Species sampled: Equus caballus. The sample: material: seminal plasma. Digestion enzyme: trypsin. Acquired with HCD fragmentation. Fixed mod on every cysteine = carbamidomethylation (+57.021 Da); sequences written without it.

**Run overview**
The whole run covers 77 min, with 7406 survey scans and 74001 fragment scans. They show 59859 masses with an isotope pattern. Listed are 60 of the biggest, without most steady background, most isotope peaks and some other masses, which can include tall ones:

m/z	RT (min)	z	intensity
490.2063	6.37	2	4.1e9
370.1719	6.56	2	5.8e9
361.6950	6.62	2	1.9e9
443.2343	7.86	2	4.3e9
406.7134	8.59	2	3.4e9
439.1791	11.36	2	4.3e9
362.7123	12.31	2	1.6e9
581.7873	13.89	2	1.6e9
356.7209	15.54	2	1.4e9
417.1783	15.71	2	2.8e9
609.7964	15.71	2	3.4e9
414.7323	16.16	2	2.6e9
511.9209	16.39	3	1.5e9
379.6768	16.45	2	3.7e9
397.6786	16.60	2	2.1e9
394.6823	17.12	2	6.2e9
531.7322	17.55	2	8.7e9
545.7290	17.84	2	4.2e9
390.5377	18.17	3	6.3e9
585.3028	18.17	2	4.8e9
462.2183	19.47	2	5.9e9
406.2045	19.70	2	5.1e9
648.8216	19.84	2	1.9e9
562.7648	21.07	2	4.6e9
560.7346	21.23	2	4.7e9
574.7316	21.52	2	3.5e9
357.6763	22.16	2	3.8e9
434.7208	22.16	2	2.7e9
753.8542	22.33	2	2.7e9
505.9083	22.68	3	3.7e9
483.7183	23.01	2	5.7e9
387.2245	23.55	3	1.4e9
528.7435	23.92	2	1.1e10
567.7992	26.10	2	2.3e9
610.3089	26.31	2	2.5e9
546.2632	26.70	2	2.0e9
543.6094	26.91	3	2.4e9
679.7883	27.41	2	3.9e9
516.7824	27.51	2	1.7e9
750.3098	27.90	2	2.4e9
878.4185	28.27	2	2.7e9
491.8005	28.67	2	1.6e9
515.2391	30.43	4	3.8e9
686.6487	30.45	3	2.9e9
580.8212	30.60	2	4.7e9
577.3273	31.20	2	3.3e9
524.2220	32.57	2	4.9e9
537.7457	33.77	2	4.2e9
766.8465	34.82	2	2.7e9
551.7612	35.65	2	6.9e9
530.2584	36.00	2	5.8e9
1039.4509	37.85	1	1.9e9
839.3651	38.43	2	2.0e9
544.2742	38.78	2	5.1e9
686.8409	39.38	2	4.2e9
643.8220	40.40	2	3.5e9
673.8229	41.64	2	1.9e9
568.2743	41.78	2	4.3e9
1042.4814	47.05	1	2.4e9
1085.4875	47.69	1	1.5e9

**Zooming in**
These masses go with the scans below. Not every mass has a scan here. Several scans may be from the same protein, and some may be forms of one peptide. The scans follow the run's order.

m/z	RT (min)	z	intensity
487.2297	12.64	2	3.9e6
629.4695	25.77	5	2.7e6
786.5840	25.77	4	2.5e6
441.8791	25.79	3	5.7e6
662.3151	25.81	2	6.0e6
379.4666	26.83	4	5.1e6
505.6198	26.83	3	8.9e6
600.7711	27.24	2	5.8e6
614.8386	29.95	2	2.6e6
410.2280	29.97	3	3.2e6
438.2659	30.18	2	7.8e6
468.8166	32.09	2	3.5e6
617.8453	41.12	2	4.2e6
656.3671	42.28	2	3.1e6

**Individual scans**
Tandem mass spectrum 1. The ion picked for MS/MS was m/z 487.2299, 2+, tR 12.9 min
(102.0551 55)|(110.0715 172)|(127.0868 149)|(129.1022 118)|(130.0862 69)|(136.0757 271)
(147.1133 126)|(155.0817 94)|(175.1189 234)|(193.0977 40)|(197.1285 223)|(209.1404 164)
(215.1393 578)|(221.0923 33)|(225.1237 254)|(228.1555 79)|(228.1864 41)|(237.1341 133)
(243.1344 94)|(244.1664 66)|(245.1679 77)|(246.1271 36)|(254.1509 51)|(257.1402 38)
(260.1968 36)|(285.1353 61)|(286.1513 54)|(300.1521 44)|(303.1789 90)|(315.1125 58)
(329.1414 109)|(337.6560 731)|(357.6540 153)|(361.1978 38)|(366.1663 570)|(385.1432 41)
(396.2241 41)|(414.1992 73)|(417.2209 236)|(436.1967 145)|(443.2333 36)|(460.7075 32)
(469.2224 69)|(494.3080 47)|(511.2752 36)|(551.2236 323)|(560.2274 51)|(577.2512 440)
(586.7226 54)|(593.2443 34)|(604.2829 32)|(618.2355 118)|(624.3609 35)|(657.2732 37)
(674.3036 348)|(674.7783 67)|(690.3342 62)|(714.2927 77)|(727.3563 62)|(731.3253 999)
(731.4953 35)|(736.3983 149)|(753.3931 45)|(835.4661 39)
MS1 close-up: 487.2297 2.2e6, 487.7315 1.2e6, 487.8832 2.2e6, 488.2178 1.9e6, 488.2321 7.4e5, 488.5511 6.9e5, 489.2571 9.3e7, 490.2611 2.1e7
Leading candidate: ELGPCNQR
How sure: secure
Peak assignments:
(102.0551 55) "a1"|(110.0715 172) "?"|(127.0868 149) "int GP-CO"|(129.1022 118) "?"|(130.0862 69) "?"|(136.0757 271) "?"
(147.1133 126) "?"|(155.0817 94) "int GP"|(175.1189 234) "y1"|(193.0977 40) "?"|(197.1285 223) "?"|(209.1404 164) "?"
(215.1393 578) "a2"|(221.0923 33) "?"|(225.1237 254) "b2-H2O"|(228.1555 79) "?"|(228.1864 41) "?"|(237.1341 133) "?"
(243.1344 94) "b2"|(244.1664 66) "?"|(245.1679 77) "?"|(246.1271 36) "?"|(254.1509 51) "?"|(257.1402 38) "?"
(260.1968 36) "?"|(285.1353 61) "?"|(286.1513 54) "y2-NH3"|(300.1521 44) "b3"|(303.1789 90) "y2"|(315.1125 58) "int GPC"
(329.1414 109) "y5-NH3(2+)"|(337.6560 731) "y5(2+)"|(357.6540 153) "y6-NH3(2+)"|(361.1978 38) "?"|(366.1663 570) "y6(2+)"|(385.1432 41) "?"
(396.2241 41) "?"|(414.1992 73) "y7-NH3(2+)"|(417.2209 236) "y3"|(436.1967 145) "?"|(443.2333 36) "?"|(460.7075 32) "?"
(469.2224 69) "?"|(494.3080 47) "?"|(511.2752 36) "?"|(551.2236 323) "?"|(560.2274 51) "y4-NH3"|(577.2512 440) "y4"
(586.7226 54) "?"|(593.2443 34) "?"|(604.2829 32) "?"|(618.2355 118) "?"|(624.3609 35) "?"|(657.2732 37) "y5-NH3"
(674.3036 348) "y5"|(674.7783 67) "?"|(690.3342 62) "?"|(714.2927 77) "y6-NH3"|(727.3563 62) "?"|(731.3253 999) "y6"
(731.4953 35) "?"|(736.3983 149) "?"|(753.3931 45) "?"|(835.4661 39) "?"

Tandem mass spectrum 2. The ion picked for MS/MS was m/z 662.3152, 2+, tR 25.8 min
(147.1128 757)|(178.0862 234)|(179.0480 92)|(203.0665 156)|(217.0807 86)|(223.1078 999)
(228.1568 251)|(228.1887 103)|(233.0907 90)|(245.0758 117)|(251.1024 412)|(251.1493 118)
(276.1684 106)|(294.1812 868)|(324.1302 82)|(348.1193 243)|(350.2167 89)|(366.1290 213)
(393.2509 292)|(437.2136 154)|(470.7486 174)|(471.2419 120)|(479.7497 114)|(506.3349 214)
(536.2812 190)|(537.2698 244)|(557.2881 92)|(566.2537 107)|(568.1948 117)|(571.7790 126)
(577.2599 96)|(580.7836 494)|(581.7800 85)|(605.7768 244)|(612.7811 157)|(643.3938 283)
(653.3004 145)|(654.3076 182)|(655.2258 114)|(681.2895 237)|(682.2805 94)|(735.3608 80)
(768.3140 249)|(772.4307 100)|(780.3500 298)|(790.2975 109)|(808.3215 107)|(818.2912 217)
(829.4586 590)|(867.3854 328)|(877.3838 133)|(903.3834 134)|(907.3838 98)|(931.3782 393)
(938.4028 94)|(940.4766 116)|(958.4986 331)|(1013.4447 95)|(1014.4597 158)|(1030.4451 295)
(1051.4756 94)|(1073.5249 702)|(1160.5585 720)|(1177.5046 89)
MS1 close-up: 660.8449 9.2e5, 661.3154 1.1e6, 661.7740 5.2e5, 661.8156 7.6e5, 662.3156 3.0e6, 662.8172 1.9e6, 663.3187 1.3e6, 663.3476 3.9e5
Leading candidate: YSDEGEHLVFK
How sure: secure
Peak assignments:
(147.1128 757) "y1"|(178.0862 234) "?"|(179.0480 92) "?"|(203.0665 156) "int SD"|(217.0807 86) "int DE-CO"|(223.1078 999) "a2"
(228.1568 251) "?"|(228.1887 103) "?"|(233.0907 90) "b2-H2O"|(245.0758 117) "int DE"|(251.1024 412) "b2"|(251.1493 118) "int HL"
(276.1684 106) "y2-H2O"|(294.1812 868) "y2"|(324.1302 82) "int GEH"|(348.1193 243) "b3-H2O"|(350.2167 89) "int HLV"|(366.1290 213) "b3"
(393.2509 292) "y3"|(437.2136 154) "int GEHL"|(470.7486 174) "y8-H2O(2+)"|(471.2419 120) "y8-NH3(2+)"|(479.7497 114) "y8(2+)"|(506.3349 214) "y4"
(536.2812 190) "?"|(537.2698 244) "y9(2+)"|(557.2881 92) "?"|(566.2537 107) "?"|(568.1948 117) "?"|(571.7790 126) "y10-H2O(2+)"
(577.2599 96) "?"|(580.7836 494) "y10(2+)"|(581.7800 85) "?"|(605.7768 244) "?"|(612.7811 157) "?"|(643.3938 283) "y5"
(653.3004 145) "prec-H2O(2+)"|(654.3076 182) "?"|(655.2258 114) "?"|(681.2895 237) "?"|(682.2805 94) "?"|(735.3608 80) "?"
(768.3140 249) "?"|(772.4307 100) "y6"|(780.3500 298) "?"|(790.2975 109) "a7"|(808.3215 107) "?"|(818.2912 217) "b7"
(829.4586 590) "y7"|(867.3854 328) "?"|(877.3838 133) "?"|(903.3834 134) "a8"|(907.3838 98) "?"|(931.3782 393) "b8"
(938.4028 94) "?"|(940.4766 116) "y8-H2O"|(958.4986 331) "y8"|(1013.4447 95) "?"|(1014.4597 158) "?"|(1030.4451 295) "b9"
(1051.4756 94) "?"|(1073.5249 702) "y9"|(1160.5585 720) "y10"|(1177.5046 89) "b10"

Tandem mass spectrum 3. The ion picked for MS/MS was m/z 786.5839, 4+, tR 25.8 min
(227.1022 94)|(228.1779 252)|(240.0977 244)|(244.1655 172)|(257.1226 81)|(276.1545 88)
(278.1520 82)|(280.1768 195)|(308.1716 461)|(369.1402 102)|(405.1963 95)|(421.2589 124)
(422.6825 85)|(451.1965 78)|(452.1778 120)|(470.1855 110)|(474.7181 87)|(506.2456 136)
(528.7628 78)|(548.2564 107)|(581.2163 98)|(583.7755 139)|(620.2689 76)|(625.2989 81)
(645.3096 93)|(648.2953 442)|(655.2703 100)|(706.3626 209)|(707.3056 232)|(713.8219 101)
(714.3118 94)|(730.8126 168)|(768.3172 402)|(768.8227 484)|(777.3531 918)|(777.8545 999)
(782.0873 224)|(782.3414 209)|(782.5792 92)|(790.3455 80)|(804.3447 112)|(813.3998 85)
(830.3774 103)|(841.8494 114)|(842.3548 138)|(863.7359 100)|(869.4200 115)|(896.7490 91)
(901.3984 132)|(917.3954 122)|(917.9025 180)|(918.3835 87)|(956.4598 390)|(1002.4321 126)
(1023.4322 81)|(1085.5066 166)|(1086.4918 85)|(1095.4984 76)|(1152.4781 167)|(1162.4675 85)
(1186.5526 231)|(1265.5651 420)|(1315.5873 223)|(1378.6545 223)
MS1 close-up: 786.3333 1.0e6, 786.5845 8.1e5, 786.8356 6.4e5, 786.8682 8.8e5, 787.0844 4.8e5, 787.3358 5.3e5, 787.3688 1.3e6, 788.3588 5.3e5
Leading candidate: AGSICRPAKDECDFPEFCTGHSSECPK isolated at M+1
How sure: secure
Peak assignments:
(227.1022 94) "?"|(228.1779 252) "?"|(240.0977 244) "?"|(244.1655 172) "y2"|(257.1226 81) "?"|(276.1545 88) "?"
(278.1520 82) "?"|(280.1768 195) "?"|(308.1716 461) "?"|(369.1402 102) "?"|(405.1963 95) "?"|(421.2589 124) "?"
(422.6825 85) "y7(2+)"|(451.1965 78) "y8(2+)"|(452.1778 120) "?"|(470.1855 110) "?"|(474.7181 87) "?"|(506.2456 136) "?"
(528.7628 78) "b10(2+)"|(548.2564 107) "?"|(581.2163 98) "?"|(583.7755 139) "?"|(620.2689 76) "y5"|(625.2989 81) "?"
(645.3096 93) "b6"|(648.2953 442) "?"|(655.2703 100) "y11(2+)"|(706.3626 209) "?"|(707.3056 232) "y6"|(713.8219 101) "?"
(714.3118 94) "b18(3+)"|(730.8126 168) "b13(2+)"|(768.3172 402) "y13(2+)"|(768.8227 484) "y13(2+) isotope"|(777.3531 918) "?"|(777.8545 999) "?"
(782.0873 224) "prec-NH3(4+)"|(782.3414 209) "prec-NH3(4+) isotope"|(782.5792 92) "?"|(790.3455 80) "?"|(804.3447 112) "b14(2+)"|(813.3998 85) "b8"
(830.3774 103) "?"|(841.8494 114) "y14(2+)"|(842.3548 138) "y14(2+) isotope"|(863.7359 100) "?"|(869.4200 115) "?"|(896.7490 91) "?"
(901.3984 132) "y8"|(917.3954 122) "b16(2+)"|(917.9025 180) "b16(2+) isotope"|(918.3835 87) "?"|(956.4598 390) "?"|(1002.4321 126) "y9"
(1023.4322 81) "?"|(1085.5066 166) "?"|(1086.4918 85) "?"|(1095.4984 76) "?"|(1152.4781 167) "?"|(1162.4675 85) "y10"
(1186.5526 231) "?"|(1265.5651 420) "?"|(1315.5873 223) "?"|(1378.6545 223) "?"

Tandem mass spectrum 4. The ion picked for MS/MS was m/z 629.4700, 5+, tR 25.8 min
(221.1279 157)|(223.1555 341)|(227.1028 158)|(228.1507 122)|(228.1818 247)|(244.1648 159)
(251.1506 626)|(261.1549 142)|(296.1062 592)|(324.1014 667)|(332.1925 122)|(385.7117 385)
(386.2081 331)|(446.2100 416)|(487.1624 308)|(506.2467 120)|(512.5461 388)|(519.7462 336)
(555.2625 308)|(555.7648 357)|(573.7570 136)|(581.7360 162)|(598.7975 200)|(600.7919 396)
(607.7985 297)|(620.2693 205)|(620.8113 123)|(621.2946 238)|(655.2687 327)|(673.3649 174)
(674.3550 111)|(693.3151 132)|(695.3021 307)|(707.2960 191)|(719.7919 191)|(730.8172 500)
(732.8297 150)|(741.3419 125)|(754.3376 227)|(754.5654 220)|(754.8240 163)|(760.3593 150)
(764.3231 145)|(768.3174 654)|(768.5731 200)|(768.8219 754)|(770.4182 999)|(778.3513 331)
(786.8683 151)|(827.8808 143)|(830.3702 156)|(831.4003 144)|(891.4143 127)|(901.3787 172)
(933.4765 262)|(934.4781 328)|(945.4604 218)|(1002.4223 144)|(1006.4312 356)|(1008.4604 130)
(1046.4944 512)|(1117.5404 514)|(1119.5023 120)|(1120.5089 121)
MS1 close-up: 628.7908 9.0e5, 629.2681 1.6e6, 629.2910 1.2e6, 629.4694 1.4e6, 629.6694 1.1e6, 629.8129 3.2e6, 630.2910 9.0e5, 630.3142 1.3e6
Leading candidate: AGSICRPAKDECDFPEFCTGHSSECPK isolated at M+1
How sure: probable
Peak assignments:
(221.1279 157) "?"|(223.1555 341) "?"|(227.1028 158) "?"|(228.1507 122) "?"|(228.1818 247) "?"|(244.1648 159) "y2"
(251.1506 626) "?"|(261.1549 142) "?"|(296.1062 592) "?"|(324.1014 667) "?"|(332.1925 122) "?"|(385.7117 385) "?"
(386.2081 331) "?"|(446.2100 416) "?"|(487.1624 308) "?"|(506.2467 120) "?"|(512.5461 388) "y13(3+)"|(519.7462 336) "?"
(555.2625 308) "?"|(555.7648 357) "?"|(573.7570 136) "?"|(581.7360 162) "y10(2+)"|(598.7975 200) "?"|(600.7919 396) "?"
(607.7985 297) "?"|(620.2693 205) "y5"|(620.8113 123) "?"|(621.2946 238) "?"|(655.2687 327) "y11(2+)"|(673.3649 174) "?"
(674.3550 111) "?"|(693.3151 132) "?"|(695.3021 307) "?"|(707.2960 191) "y6"|(719.7919 191) "y12(2+)"|(730.8172 500) "b13(2+)"
(732.8297 150) "?"|(741.3419 125) "?"|(754.3376 227) "?"|(754.5654 220) "?"|(754.8240 163) "?"|(760.3593 150) "?"
(764.3231 145) "?"|(768.3174 654) "y13(2+)"|(768.5731 200) "?"|(768.8219 754) "y13(2+) isotope"|(770.4182 999) "?"|(778.3513 331) "?"
(786.8683 151) "?"|(827.8808 143) "?"|(830.3702 156) "?"|(831.4003 144) "?"|(891.4143 127) "?"|(901.3787 172) "y8"
(933.4765 262) "?"|(934.4781 328) "?"|(945.4604 218) "?"|(1002.4223 144) "y9"|(1006.4312 356) "?"|(1008.4604 130) "?"
(1046.4944 512) "?"|(1117.5404 514) "?"|(1119.5023 120) "?"|(1120.5089 121) "?"

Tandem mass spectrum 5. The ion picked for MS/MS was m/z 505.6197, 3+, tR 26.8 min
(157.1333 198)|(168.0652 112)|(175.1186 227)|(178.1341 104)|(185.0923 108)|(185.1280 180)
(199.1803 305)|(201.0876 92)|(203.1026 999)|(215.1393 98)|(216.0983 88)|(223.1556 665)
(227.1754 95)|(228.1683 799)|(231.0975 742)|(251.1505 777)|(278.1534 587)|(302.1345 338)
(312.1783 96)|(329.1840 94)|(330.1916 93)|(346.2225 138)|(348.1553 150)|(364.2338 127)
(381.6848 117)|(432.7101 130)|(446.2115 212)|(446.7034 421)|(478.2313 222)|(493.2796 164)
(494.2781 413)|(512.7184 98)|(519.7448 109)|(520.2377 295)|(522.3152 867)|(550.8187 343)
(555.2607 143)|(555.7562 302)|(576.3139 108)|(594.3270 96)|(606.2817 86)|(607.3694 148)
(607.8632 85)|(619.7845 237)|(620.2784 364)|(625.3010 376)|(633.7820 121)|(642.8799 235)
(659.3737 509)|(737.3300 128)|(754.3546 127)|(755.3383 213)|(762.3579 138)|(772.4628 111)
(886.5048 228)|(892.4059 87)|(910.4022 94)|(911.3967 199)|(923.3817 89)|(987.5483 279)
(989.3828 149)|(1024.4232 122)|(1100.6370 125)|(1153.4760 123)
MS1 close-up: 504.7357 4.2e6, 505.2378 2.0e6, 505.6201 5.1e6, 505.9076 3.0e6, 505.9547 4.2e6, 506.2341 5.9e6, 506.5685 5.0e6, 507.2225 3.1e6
Leading candidate: TEAILTNIHPLHR
How sure: secure
Peak assignments:
(157.1333 198) "?"|(168.0652 112) "?"|(175.1186 227) "y1"|(178.1341 104) "?"|(185.0923 108) "?"|(185.1280 180) "?"
(199.1803 305) "?"|(201.0876 92) "?"|(203.1026 999) "a2"|(215.1393 98) "?"|(216.0983 88) "?"|(223.1556 665) "?"
(227.1754 95) "?"|(228.1683 799) "?"|(231.0975 742) "b2"|(251.1505 777) "?"|(278.1534 587) "?"|(302.1345 338) "b3"
(312.1783 96) "y2"|(329.1840 94) "int LTN"|(330.1916 93) "y5(2+)"|(346.2225 138) "?"|(348.1553 150) "?"|(364.2338 127) "?"
(381.6848 117) "?"|(432.7101 130) "?"|(446.2115 212) "?"|(446.7034 421) "?"|(478.2313 222) "?"|(493.2796 164) "?"
(494.2781 413) "y8(2+)"|(512.7184 98) "?"|(519.7448 109) "?"|(520.2377 295) "?"|(522.3152 867) "y4"|(550.8187 343) "y9(2+)"
(555.2607 143) "?"|(555.7562 302) "?"|(576.3139 108) "?"|(594.3270 96) "?"|(606.2817 86) "?"|(607.3694 148) "?"
(607.8632 85) "?"|(619.7845 237) "?"|(620.2784 364) "?"|(625.3010 376) "?"|(633.7820 121) "?"|(642.8799 235) "y11(2+)"
(659.3737 509) "y5"|(737.3300 128) "?"|(754.3546 127) "?"|(755.3383 213) "?"|(762.3579 138) "?"|(772.4628 111) "y6"
(886.5048 228) "y7"|(892.4059 87) "?"|(910.4022 94) "?"|(911.3967 199) "?"|(923.3817 89) "?"|(987.5483 279) "y8"
(989.3828 149) "?"|(1024.4232 122) "?"|(1100.6370 125) "y9"|(1153.4760 123) "?"

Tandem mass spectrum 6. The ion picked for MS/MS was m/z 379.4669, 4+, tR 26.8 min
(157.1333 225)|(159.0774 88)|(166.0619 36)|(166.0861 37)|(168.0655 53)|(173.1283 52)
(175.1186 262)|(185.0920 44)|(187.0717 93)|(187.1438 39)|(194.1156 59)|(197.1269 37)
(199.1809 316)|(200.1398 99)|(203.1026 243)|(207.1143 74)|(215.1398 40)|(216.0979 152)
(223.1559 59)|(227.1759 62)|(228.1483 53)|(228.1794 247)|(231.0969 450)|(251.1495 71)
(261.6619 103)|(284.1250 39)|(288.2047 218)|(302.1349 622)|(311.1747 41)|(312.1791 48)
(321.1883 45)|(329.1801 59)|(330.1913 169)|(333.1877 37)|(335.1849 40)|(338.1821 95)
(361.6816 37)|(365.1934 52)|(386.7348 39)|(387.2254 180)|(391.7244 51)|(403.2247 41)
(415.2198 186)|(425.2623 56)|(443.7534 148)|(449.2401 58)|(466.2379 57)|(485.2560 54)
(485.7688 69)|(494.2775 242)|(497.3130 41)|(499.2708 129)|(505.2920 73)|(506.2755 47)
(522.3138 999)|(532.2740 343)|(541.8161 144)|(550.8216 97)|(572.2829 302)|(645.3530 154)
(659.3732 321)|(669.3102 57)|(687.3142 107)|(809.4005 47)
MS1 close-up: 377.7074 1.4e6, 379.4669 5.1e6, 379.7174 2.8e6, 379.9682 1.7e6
The same neutral mass as scan 5, in a different charge state and at about the same time. The peaks in common include that scan's b3, y1, y2, y4, y5, y5(2+), y8(2+) and y9(2+).
Leading candidate: TEAILTNIHPLHR
How sure: secure
Peak assignments:
(157.1333 225) "?"|(159.0774 88) "?"|(166.0619 36) "?"|(166.0861 37) "?"|(168.0655 53) "?"|(173.1283 52) "?"
(175.1186 262) "y1"|(185.0920 44) "?"|(187.0717 93) "?"|(187.1438 39) "int LT-CO"|(194.1156 59) "?"|(197.1269 37) "int LT-H2O"
(199.1809 316) "int IL-CO"|(200.1398 99) "?"|(203.1026 243) "a2"|(207.1143 74) "?"|(215.1398 40) "int LT"|(216.0979 152) "int TN"
(223.1559 59) "int IH-CO"|(227.1759 62) "int IL"|(228.1483 53) "?"|(228.1794 247) "?"|(231.0969 450) "b2"|(251.1495 71) "int IH"
(261.6619 103) "y4(2+)"|(284.1250 39) "b3-H2O"|(288.2047 218) "?"|(302.1349 622) "b3"|(311.1747 41) "?"|(312.1791 48) "y2"
(321.1883 45) "?"|(329.1801 59) "int LTN"|(330.1913 169) "y5(2+)"|(333.1877 37) "?"|(335.1849 40) "?"|(338.1821 95) "?"
(361.6816 37) "?"|(365.1934 52) "int NIH"|(386.7348 39) "y6(2+)"|(387.2254 180) "a4"|(391.7244 51) "?"|(403.2247 41) "?"
(415.2198 186) "b4"|(425.2623 56) "y3"|(443.7534 148) "y7(2+)"|(449.2401 58) "?"|(466.2379 57) "int TNIH"|(485.2560 54) "?"
(485.7688 69) "y8-NH3(2+)"|(494.2775 242) "y8(2+)"|(497.3130 41) "?"|(499.2708 129) "?"|(505.2920 73) "y4-NH3"|(506.2755 47) "?"
(522.3138 999) "y4"|(532.2740 343) "?"|(541.8161 144) "y9-H2O(2+)"|(550.8216 97) "y9(2+)"|(572.2829 302) "?"|(645.3530 154) "?"
(659.3732 321) "y5"|(669.3102 57) "?"|(687.3142 107) "?"|(809.4005 47) "?"

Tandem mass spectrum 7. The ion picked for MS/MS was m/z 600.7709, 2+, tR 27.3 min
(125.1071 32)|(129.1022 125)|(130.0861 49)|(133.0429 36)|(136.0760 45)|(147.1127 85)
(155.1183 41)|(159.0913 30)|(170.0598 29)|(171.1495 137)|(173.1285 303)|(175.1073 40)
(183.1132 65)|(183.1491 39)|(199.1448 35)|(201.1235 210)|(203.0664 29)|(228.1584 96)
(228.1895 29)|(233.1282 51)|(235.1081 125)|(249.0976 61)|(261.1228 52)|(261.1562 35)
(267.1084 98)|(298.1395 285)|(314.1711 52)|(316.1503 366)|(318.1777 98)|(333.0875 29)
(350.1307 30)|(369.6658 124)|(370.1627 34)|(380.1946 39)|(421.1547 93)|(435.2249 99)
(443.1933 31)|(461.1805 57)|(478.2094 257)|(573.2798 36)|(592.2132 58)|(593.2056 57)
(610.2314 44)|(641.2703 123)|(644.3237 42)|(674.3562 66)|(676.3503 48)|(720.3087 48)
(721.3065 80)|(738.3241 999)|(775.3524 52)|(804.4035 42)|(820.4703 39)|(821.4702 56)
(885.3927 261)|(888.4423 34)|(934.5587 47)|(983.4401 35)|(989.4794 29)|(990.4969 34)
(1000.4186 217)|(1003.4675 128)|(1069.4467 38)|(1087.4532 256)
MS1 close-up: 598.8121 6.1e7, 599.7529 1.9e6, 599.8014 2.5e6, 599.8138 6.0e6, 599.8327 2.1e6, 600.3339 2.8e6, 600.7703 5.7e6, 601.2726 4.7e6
Leading candidate: LSDFPYCGNK
How sure: secure
Peak assignments:
(125.1071 32) "?"|(129.1022 125) "y1-H2O"|(130.0861 49) "y1-NH3"|(133.0429 36) "imm. C(cam)"|(136.0760 45) "imm. Y"|(147.1127 85) "y1"
(155.1183 41) "?"|(159.0913 30) "?"|(170.0598 29) "?"|(171.1495 137) "?"|(173.1285 303) "a2"|(175.1073 40) "?"
(183.1132 65) "b2-H2O"|(183.1491 39) "?"|(199.1448 35) "?"|(201.1235 210) "b2"|(203.0664 29) "int SD"|(228.1584 96) "?"
(228.1895 29) "?"|(233.1282 51) "int PY-CO"|(235.1081 125) "?"|(249.0976 61) "?"|(261.1228 52) "int PY"|(261.1562 35) "y2"
(267.1084 98) "?"|(298.1395 285) "b3-H2O"|(314.1711 52) "?"|(316.1503 366) "b3"|(318.1777 98) "y3"|(333.0875 29) "?"
(350.1307 30) "?"|(369.6658 124) "y6(2+)"|(370.1627 34) "?"|(380.1946 39) "?"|(421.1547 93) "int PYC"|(435.2249 99) "?"
(443.1933 31) "?"|(461.1805 57) "y4-NH3"|(478.2094 257) "y4"|(573.2798 36) "?"|(592.2132 58) "?"|(593.2056 57) "?"
(610.2314 44) "?"|(641.2703 123) "y5"|(644.3237 42) "?"|(674.3562 66) "?"|(676.3503 48) "?"|(720.3087 48) "?"
(721.3065 80) "?"|(738.3241 999) "y6"|(775.3524 52) "?"|(804.4035 42) "?"|(820.4703 39) "?"|(821.4702 56) "?"
(885.3927 261) "y7"|(888.4423 34) "?"|(934.5587 47) "?"|(983.4401 35) "?"|(989.4794 29) "?"|(990.4969 34) "?"
(1000.4186 217) "y8"|(1003.4675 128) "?"|(1069.4467 38) "y9-H2O"|(1087.4532 256) "y9"
Probably co-isolated: VVDLMAHMASK/2 at m/z 601.31, with b2 199.1448 | b3 314.1711 | y5 573.2798 | y8 888.4423 | y9 1003.4675

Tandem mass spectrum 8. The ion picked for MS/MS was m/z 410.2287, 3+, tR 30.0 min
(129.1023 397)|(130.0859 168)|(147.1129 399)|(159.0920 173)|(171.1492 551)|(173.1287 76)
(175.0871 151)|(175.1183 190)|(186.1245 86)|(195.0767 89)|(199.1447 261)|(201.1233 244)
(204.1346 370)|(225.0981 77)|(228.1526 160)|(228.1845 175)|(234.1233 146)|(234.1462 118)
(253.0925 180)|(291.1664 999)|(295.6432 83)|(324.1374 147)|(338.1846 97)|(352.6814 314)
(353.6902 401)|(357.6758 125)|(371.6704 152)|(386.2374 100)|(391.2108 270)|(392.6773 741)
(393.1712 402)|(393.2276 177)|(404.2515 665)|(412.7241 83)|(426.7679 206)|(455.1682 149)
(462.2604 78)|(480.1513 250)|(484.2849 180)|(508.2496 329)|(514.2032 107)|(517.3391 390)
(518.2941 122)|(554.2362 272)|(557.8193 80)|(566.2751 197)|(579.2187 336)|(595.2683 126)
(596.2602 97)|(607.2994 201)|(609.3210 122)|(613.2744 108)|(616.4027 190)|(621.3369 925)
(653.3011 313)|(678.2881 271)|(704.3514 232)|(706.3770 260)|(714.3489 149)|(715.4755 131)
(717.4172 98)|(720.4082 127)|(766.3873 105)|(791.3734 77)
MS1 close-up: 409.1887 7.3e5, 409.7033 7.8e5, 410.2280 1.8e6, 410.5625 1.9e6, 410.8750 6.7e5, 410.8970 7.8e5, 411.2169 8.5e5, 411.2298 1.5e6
Leading candidate: NFDHVVLLSGK
How sure: secure
Peak assignments:
(129.1023 397) "y1-H2O"|(130.0859 168) "y1-NH3"|(147.1129 399) "y1"|(159.0920 173) "?"|(171.1492 551) "?"|(173.1287 76) "?"
(175.0871 151) "?"|(175.1183 190) "?"|(186.1245 86) "y2-H2O"|(195.0767 89) "?"|(199.1447 261) "?"|(201.1233 244) "?"
(204.1346 370) "y2"|(225.0981 77) "?"|(228.1526 160) "?"|(228.1845 175) "?"|(234.1233 146) "a2"|(234.1462 118) "?"
(253.0925 180) "?"|(291.1664 999) "y3"|(295.6432 83) "?"|(324.1374 147) "?"|(338.1846 97) "?"|(352.6814 314) "?"
(353.6902 401) "?"|(357.6758 125) "?"|(371.6704 152) "?"|(386.2374 100) "y4-H2O"|(391.2108 270) "?"|(392.6773 741) "?"
(393.1712 402) "?"|(393.2276 177) "?"|(404.2515 665) "y4"|(412.7241 83) "?"|(426.7679 206) "y8(2+)"|(455.1682 149) "?"
(462.2604 78) "?"|(480.1513 250) "?"|(484.2849 180) "y9(2+)"|(508.2496 329) "?"|(514.2032 107) "b4"|(517.3391 390) "y5"
(518.2941 122) "?"|(554.2362 272) "?"|(557.8193 80) "y10(2+)"|(566.2751 197) "?"|(579.2187 336) "?"|(595.2683 126) "b5-H2O"
(596.2602 97) "?"|(607.2994 201) "?"|(609.3210 122) "?"|(613.2744 108) "b5"|(616.4027 190) "y6"|(621.3369 925) "?"
(653.3011 313) "?"|(678.2881 271) "?"|(704.3514 232) "?"|(706.3770 260) "?"|(714.3489 149) "?"|(715.4755 131) "y7"
(717.4172 98) "?"|(720.4082 127) "?"|(766.3873 105) "?"|(791.3734 77) "?"

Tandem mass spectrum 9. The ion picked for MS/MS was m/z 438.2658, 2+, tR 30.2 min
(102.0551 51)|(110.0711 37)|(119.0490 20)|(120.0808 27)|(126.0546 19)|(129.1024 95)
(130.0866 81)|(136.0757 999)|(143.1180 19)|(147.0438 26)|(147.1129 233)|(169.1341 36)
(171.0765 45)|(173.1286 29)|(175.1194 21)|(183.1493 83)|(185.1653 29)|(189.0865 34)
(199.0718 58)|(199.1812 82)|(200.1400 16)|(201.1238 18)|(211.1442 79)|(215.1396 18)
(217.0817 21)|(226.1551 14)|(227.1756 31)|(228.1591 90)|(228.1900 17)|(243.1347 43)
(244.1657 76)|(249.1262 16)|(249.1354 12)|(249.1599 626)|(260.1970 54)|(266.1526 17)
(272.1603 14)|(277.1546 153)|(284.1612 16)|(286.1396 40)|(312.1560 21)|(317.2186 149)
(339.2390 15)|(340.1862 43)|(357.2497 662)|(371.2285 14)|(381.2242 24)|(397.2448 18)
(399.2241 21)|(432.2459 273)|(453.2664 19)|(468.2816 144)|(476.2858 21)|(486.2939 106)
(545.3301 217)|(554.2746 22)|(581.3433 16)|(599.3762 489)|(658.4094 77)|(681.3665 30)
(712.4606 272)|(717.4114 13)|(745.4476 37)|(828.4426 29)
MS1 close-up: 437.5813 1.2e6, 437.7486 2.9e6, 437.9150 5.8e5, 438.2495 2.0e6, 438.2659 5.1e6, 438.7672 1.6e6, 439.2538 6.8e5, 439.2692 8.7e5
Leading candidate: YLIEPIK
How sure: secure
Peak assignments:
(102.0551 51) "imm. E"|(110.0711 37) "?"|(119.0490 20) "?"|(120.0808 27) "?"|(126.0546 19) "?"|(129.1024 95) "y1-H2O"
(130.0866 81) "y1-NH3"|(136.0757 999) "imm. Y"|(143.1180 19) "?"|(147.0438 26) "?"|(147.1129 233) "y1"|(169.1341 36) "?"
(171.0765 45) "?"|(173.1286 29) "?"|(175.1194 21) "?"|(183.1493 83) "int PI-CO"|(185.1653 29) "?"|(189.0865 34) "?"
(199.0718 58) "?"|(199.1812 82) "int LI-CO"|(200.1400 16) "?"|(201.1238 18) "?"|(211.1442 79) "int PI"|(215.1396 18) "int IE-CO"
(217.0817 21) "?"|(226.1551 14) "?"|(227.1756 31) "int LI"|(228.1591 90) "?"|(228.1900 17) "?"|(243.1347 43) "int IE"
(244.1657 76) "?"|(249.1262 16) "?"|(249.1354 12) "?"|(249.1599 626) "a2"|(260.1970 54) "y2"|(266.1526 17) "?"
(272.1603 14) "?"|(277.1546 153) "b2"|(284.1612 16) "?"|(286.1396 40) "?"|(312.1560 21) "?"|(317.2186 149) "?"
(339.2390 15) "y3-H2O"|(340.1862 43) "int IEP"|(357.2497 662) "y3"|(371.2285 14) "?"|(381.2242 24) "?"|(397.2448 18) "?"
(399.2241 21) "?"|(432.2459 273) "?"|(453.2664 19) "?"|(468.2816 144) "y4-H2O"|(476.2858 21) "?"|(486.2939 106) "y4"
(545.3301 217) "?"|(554.2746 22) "?"|(581.3433 16) "?"|(599.3762 489) "y5"|(658.4094 77) "?"|(681.3665 30) "?"
(712.4606 272) "y6"|(717.4114 13) "?"|(745.4476 37) "?"|(828.4426 29) "?"
Probably co-isolated: ESILDGLK/2 at m/z 437.75, with b2 217.0817 | y3 317.2186 | y4 432.2459 | y5 545.3301 | y6 658.4094 | y7 745.4476

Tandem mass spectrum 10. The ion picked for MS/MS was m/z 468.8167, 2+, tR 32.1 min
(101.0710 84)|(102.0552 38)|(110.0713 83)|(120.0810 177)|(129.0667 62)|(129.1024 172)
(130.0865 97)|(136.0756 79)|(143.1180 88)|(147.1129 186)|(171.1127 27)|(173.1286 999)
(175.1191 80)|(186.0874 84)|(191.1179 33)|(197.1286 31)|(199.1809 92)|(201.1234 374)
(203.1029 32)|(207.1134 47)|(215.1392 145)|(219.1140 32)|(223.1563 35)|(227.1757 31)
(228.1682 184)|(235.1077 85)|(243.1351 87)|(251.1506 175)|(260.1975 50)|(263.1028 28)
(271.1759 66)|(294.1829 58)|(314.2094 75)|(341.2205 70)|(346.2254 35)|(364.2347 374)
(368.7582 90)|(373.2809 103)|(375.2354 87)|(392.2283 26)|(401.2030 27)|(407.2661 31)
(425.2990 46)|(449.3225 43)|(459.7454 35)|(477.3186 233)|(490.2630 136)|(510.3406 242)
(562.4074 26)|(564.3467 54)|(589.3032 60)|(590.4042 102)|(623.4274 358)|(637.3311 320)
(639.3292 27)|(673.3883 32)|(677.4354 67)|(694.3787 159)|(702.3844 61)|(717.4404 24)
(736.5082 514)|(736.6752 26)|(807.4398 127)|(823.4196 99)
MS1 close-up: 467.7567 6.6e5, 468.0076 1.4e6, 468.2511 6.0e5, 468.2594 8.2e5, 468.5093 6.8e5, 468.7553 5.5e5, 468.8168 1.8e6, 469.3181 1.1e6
Leading candidate: SLILHLLK
How sure: secure
Peak assignments:
(101.0710 84) "?"|(102.0552 38) "?"|(110.0713 83) "imm. H"|(120.0810 177) "?"|(129.0667 62) "?"|(129.1024 172) "y1-H2O"
(130.0865 97) "y1-NH3"|(136.0756 79) "?"|(143.1180 88) "?"|(147.1129 186) "y1"|(171.1127 27) "?"|(173.1286 999) "a2"
(175.1191 80) "?"|(186.0874 84) "?"|(191.1179 33) "?"|(197.1286 31) "?"|(199.1809 92) "int LI-CO"|(201.1234 374) "b2"
(203.1029 32) "?"|(207.1134 47) "?"|(215.1392 145) "?"|(219.1140 32) "?"|(223.1563 35) "int LH-CO"|(227.1757 31) "int LI"
(228.1682 184) "?"|(235.1077 85) "?"|(243.1351 87) "?"|(251.1506 175) "int LH"|(260.1975 50) "y2"|(263.1028 28) "?"
(271.1759 66) "?"|(294.1829 58) "?"|(314.2094 75) "b3"|(341.2205 70) "?"|(346.2254 35) "?"|(364.2347 374) "int ILH"
(368.7582 90) "y6(2+)"|(373.2809 103) "y3"|(375.2354 87) "?"|(392.2283 26) "?"|(401.2030 27) "?"|(407.2661 31) "?"
(425.2990 46) "y7(2+)"|(449.3225 43) "?"|(459.7454 35) "?"|(477.3186 233) "int LILH"|(490.2630 136) "?"|(510.3406 242) "y4"
(562.4074 26) "?"|(564.3467 54) "b5"|(589.3032 60) "?"|(590.4042 102) "?"|(623.4274 358) "y5"|(637.3311 320) "?"
(639.3292 27) "?"|(673.3883 32) "?"|(677.4354 67) "b6"|(694.3787 159) "?"|(702.3844 61) "?"|(717.4404 24) "?"
(736.5082 514) "y6"|(736.6752 26) "?"|(807.4398 127) "?"|(823.4196 99) "?"
Probably co-isolated: GAGLFDVTR/2 at m/z 468.25, with b2 129.0667 | y1 175.1191 | b3 186.0874 | y3 375.2354 | y4 490.2630 | y5 637.3311 | y7 807.4398

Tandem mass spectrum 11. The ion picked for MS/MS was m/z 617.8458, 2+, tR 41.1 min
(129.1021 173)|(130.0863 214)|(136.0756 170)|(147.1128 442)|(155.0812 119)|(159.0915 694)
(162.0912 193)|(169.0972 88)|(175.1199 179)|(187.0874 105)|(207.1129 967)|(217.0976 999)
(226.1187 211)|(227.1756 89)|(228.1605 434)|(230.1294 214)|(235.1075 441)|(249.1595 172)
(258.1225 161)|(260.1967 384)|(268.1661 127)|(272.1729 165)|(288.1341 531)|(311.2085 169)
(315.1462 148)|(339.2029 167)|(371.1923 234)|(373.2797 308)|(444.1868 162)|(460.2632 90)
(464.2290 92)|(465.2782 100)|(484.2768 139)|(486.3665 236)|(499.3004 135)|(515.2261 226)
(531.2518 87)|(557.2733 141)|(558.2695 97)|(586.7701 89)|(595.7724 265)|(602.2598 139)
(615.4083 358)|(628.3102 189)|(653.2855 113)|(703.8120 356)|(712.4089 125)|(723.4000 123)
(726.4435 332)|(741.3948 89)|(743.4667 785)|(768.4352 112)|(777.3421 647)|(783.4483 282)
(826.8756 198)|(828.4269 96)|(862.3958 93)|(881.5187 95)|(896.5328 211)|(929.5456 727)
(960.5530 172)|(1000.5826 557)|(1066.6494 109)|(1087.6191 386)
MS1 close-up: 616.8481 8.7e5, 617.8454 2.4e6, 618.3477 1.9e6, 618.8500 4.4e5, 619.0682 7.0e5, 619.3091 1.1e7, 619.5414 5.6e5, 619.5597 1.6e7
Leading candidate: FSAWQEIILK
How sure: secure
Peak assignments:
(129.1021 173) "y1-H2O"|(130.0863 214) "y1-NH3"|(136.0756 170) "?"|(147.1128 442) "y1"|(155.0812 119) "?"|(159.0915 694) "imm. W"
(162.0912 193) "?"|(169.0972 88) "?"|(175.1199 179) "?"|(187.0874 105) "?"|(207.1129 967) "a2"|(217.0976 999) "b2-H2O"
(226.1187 211) "?"|(227.1756 89) "int II"|(228.1605 434) "?"|(230.1294 214) "int AW-CO"|(235.1075 441) "b2"|(249.1595 172) "?"
(258.1225 161) "int AW"|(260.1967 384) "y2"|(268.1661 127) "?"|(272.1729 165) "?"|(288.1341 531) "b3-H2O"|(311.2085 169) "?"
(315.1462 148) "int WQ"|(339.2029 167) "?"|(371.1923 234) "int QEI"|(373.2797 308) "y3"|(444.1868 162) "int WQE"|(460.2632 90) "?"
(464.2290 92) "?"|(465.2782 100) "y7(2+)"|(484.2768 139) "int QEII"|(486.3665 236) "y4"|(499.3004 135) "?"|(515.2261 226) "int AWQE"
(531.2518 87) "?"|(557.2733 141) "int WQEI"|(558.2695 97) "?"|(586.7701 89) "?"|(595.7724 265) "?"|(602.2598 139) "?"
(615.4083 358) "y5"|(628.3102 189) "?"|(653.2855 113) "?"|(703.8120 356) "?"|(712.4089 125) "?"|(723.4000 123) "?"
(726.4435 332) "y6-NH3"|(741.3948 89) "?"|(743.4667 785) "y6"|(768.4352 112) "?"|(777.3421 647) "?"|(783.4483 282) "?"
(826.8756 198) "?"|(828.4269 96) "?"|(862.3958 93) "?"|(881.5187 95) "?"|(896.5328 211) "?"|(929.5456 727) "y7"
(960.5530 172) "?"|(1000.5826 557) "y8"|(1066.6494 109) "?"|(1087.6191 386) "y9"

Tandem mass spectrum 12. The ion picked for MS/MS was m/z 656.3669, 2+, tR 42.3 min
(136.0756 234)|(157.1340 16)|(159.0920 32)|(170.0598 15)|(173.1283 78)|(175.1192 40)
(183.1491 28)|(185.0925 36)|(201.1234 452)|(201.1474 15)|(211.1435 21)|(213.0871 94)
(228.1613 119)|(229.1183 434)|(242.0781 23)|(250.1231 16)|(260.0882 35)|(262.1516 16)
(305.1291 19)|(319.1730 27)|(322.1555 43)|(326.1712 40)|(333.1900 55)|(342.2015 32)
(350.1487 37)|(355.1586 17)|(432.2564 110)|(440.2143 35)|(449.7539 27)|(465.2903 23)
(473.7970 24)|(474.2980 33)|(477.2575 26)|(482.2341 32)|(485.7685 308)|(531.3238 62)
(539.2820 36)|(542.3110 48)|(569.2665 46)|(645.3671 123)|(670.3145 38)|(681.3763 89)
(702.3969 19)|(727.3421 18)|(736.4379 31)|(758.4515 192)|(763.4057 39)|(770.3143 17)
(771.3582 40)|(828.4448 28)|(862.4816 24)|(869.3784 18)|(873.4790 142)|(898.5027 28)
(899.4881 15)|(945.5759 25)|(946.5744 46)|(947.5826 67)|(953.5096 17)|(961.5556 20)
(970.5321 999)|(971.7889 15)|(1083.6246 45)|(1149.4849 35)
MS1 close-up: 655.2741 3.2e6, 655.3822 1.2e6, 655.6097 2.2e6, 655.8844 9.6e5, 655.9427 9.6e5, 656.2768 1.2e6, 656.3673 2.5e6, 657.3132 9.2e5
Leading candidate: DLLPDLNVVASR
How sure: secure
Peak assignments:
(136.0756 234) "?"|(157.1340 16) "?"|(159.0920 32) "?"|(170.0598 15) "?"|(173.1283 78) "?"|(175.1192 40) "y1"
(183.1491 28) "int LP-CO"|(185.0925 36) "int PD-CO"|(201.1234 452) "a2"|(201.1474 15) "?"|(211.1435 21) "int LP"|(213.0871 94) "int PD"
(228.1613 119) "?"|(229.1183 434) "b2"|(242.0781 23) "?"|(250.1231 16) "?"|(260.0882 35) "?"|(262.1516 16) "y2"
(305.1291 19) "?"|(319.1730 27) "?"|(322.1555 43) "?"|(326.1712 40) "int LPD"|(333.1900 55) "y3"|(342.2015 32) "b3"
(350.1487 37) "?"|(355.1586 17) "?"|(432.2564 110) "y4"|(440.2143 35) "int PDLN"|(449.7539 27) "?"|(465.2903 23) "?"
(473.7970 24) "?"|(474.2980 33) "?"|(477.2575 26) "y9-NH3(2+)"|(482.2341 32) "?"|(485.7685 308) "y9(2+)"|(531.3238 62) "y5"
(539.2820 36) "int PDLNV"|(542.3110 48) "y10(2+)"|(569.2665 46) "?"|(645.3671 123) "y6"|(670.3145 38) "?"|(681.3763 89) "?"
(702.3969 19) "?"|(727.3421 18) "?"|(736.4379 31) "?"|(758.4515 192) "y7"|(763.4057 39) "b7-H2O"|(770.3143 17) "?"
(771.3582 40) "?"|(828.4448 28) "?"|(862.4816 24) "?"|(869.3784 18) "?"|(873.4790 142) "y8"|(898.5027 28) "?"
(899.4881 15) "?"|(945.5759 25) "?"|(946.5744 46) "?"|(947.5826 67) "?"|(953.5096 17) "y9-NH3"|(961.5556 20) "?"
(970.5321 999) "y9"|(971.7889 15) "?"|(1083.6246 45) "y10"|(1149.4849 35) "?"

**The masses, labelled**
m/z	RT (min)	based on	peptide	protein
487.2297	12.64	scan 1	ELGPCNQR	SYPL1
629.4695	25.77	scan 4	AGSICRPAKDECDFPEFCTGHSSECPK isolated at M+1	ADAM7
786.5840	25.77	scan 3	AGSICRPAKDECDFPEFCTGHSSECPK isolated at M+1	ADAM7
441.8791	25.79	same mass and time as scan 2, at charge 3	YSDEGEHLVFK	ADAM7
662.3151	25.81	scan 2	YSDEGEHLVFK	ADAM7
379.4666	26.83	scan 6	TEAILTNIHPLHR	ADAM7
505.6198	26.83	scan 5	TEAILTNIHPLHR	ADAM7
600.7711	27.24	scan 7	LSDFPYCGNK	ADAM7
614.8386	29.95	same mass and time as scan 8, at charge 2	NFDHVVLLSGK	ADAM7
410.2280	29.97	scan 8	NFDHVVLLSGK	ADAM7
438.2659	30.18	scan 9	YLIEPIK	ADAM7
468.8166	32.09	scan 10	SLILHLLK	ADAM7
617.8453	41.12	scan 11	FSAWQEIILK	ADAM7
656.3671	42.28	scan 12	DLLPDLNVVASR	ADAM7

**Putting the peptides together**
- Scans 2, 3, 4, 5, 6, 7, 8, 9, 10, 11 and 12: 9 peptides of ADAM metallopeptidase domain 7 (ADAM7, A0A3Q2GXG2). These scans cover residues 90-97, 161-178, 293-302, 306-316, 343-354, 421-430, 478-504 and 748-760 of its 813 residues.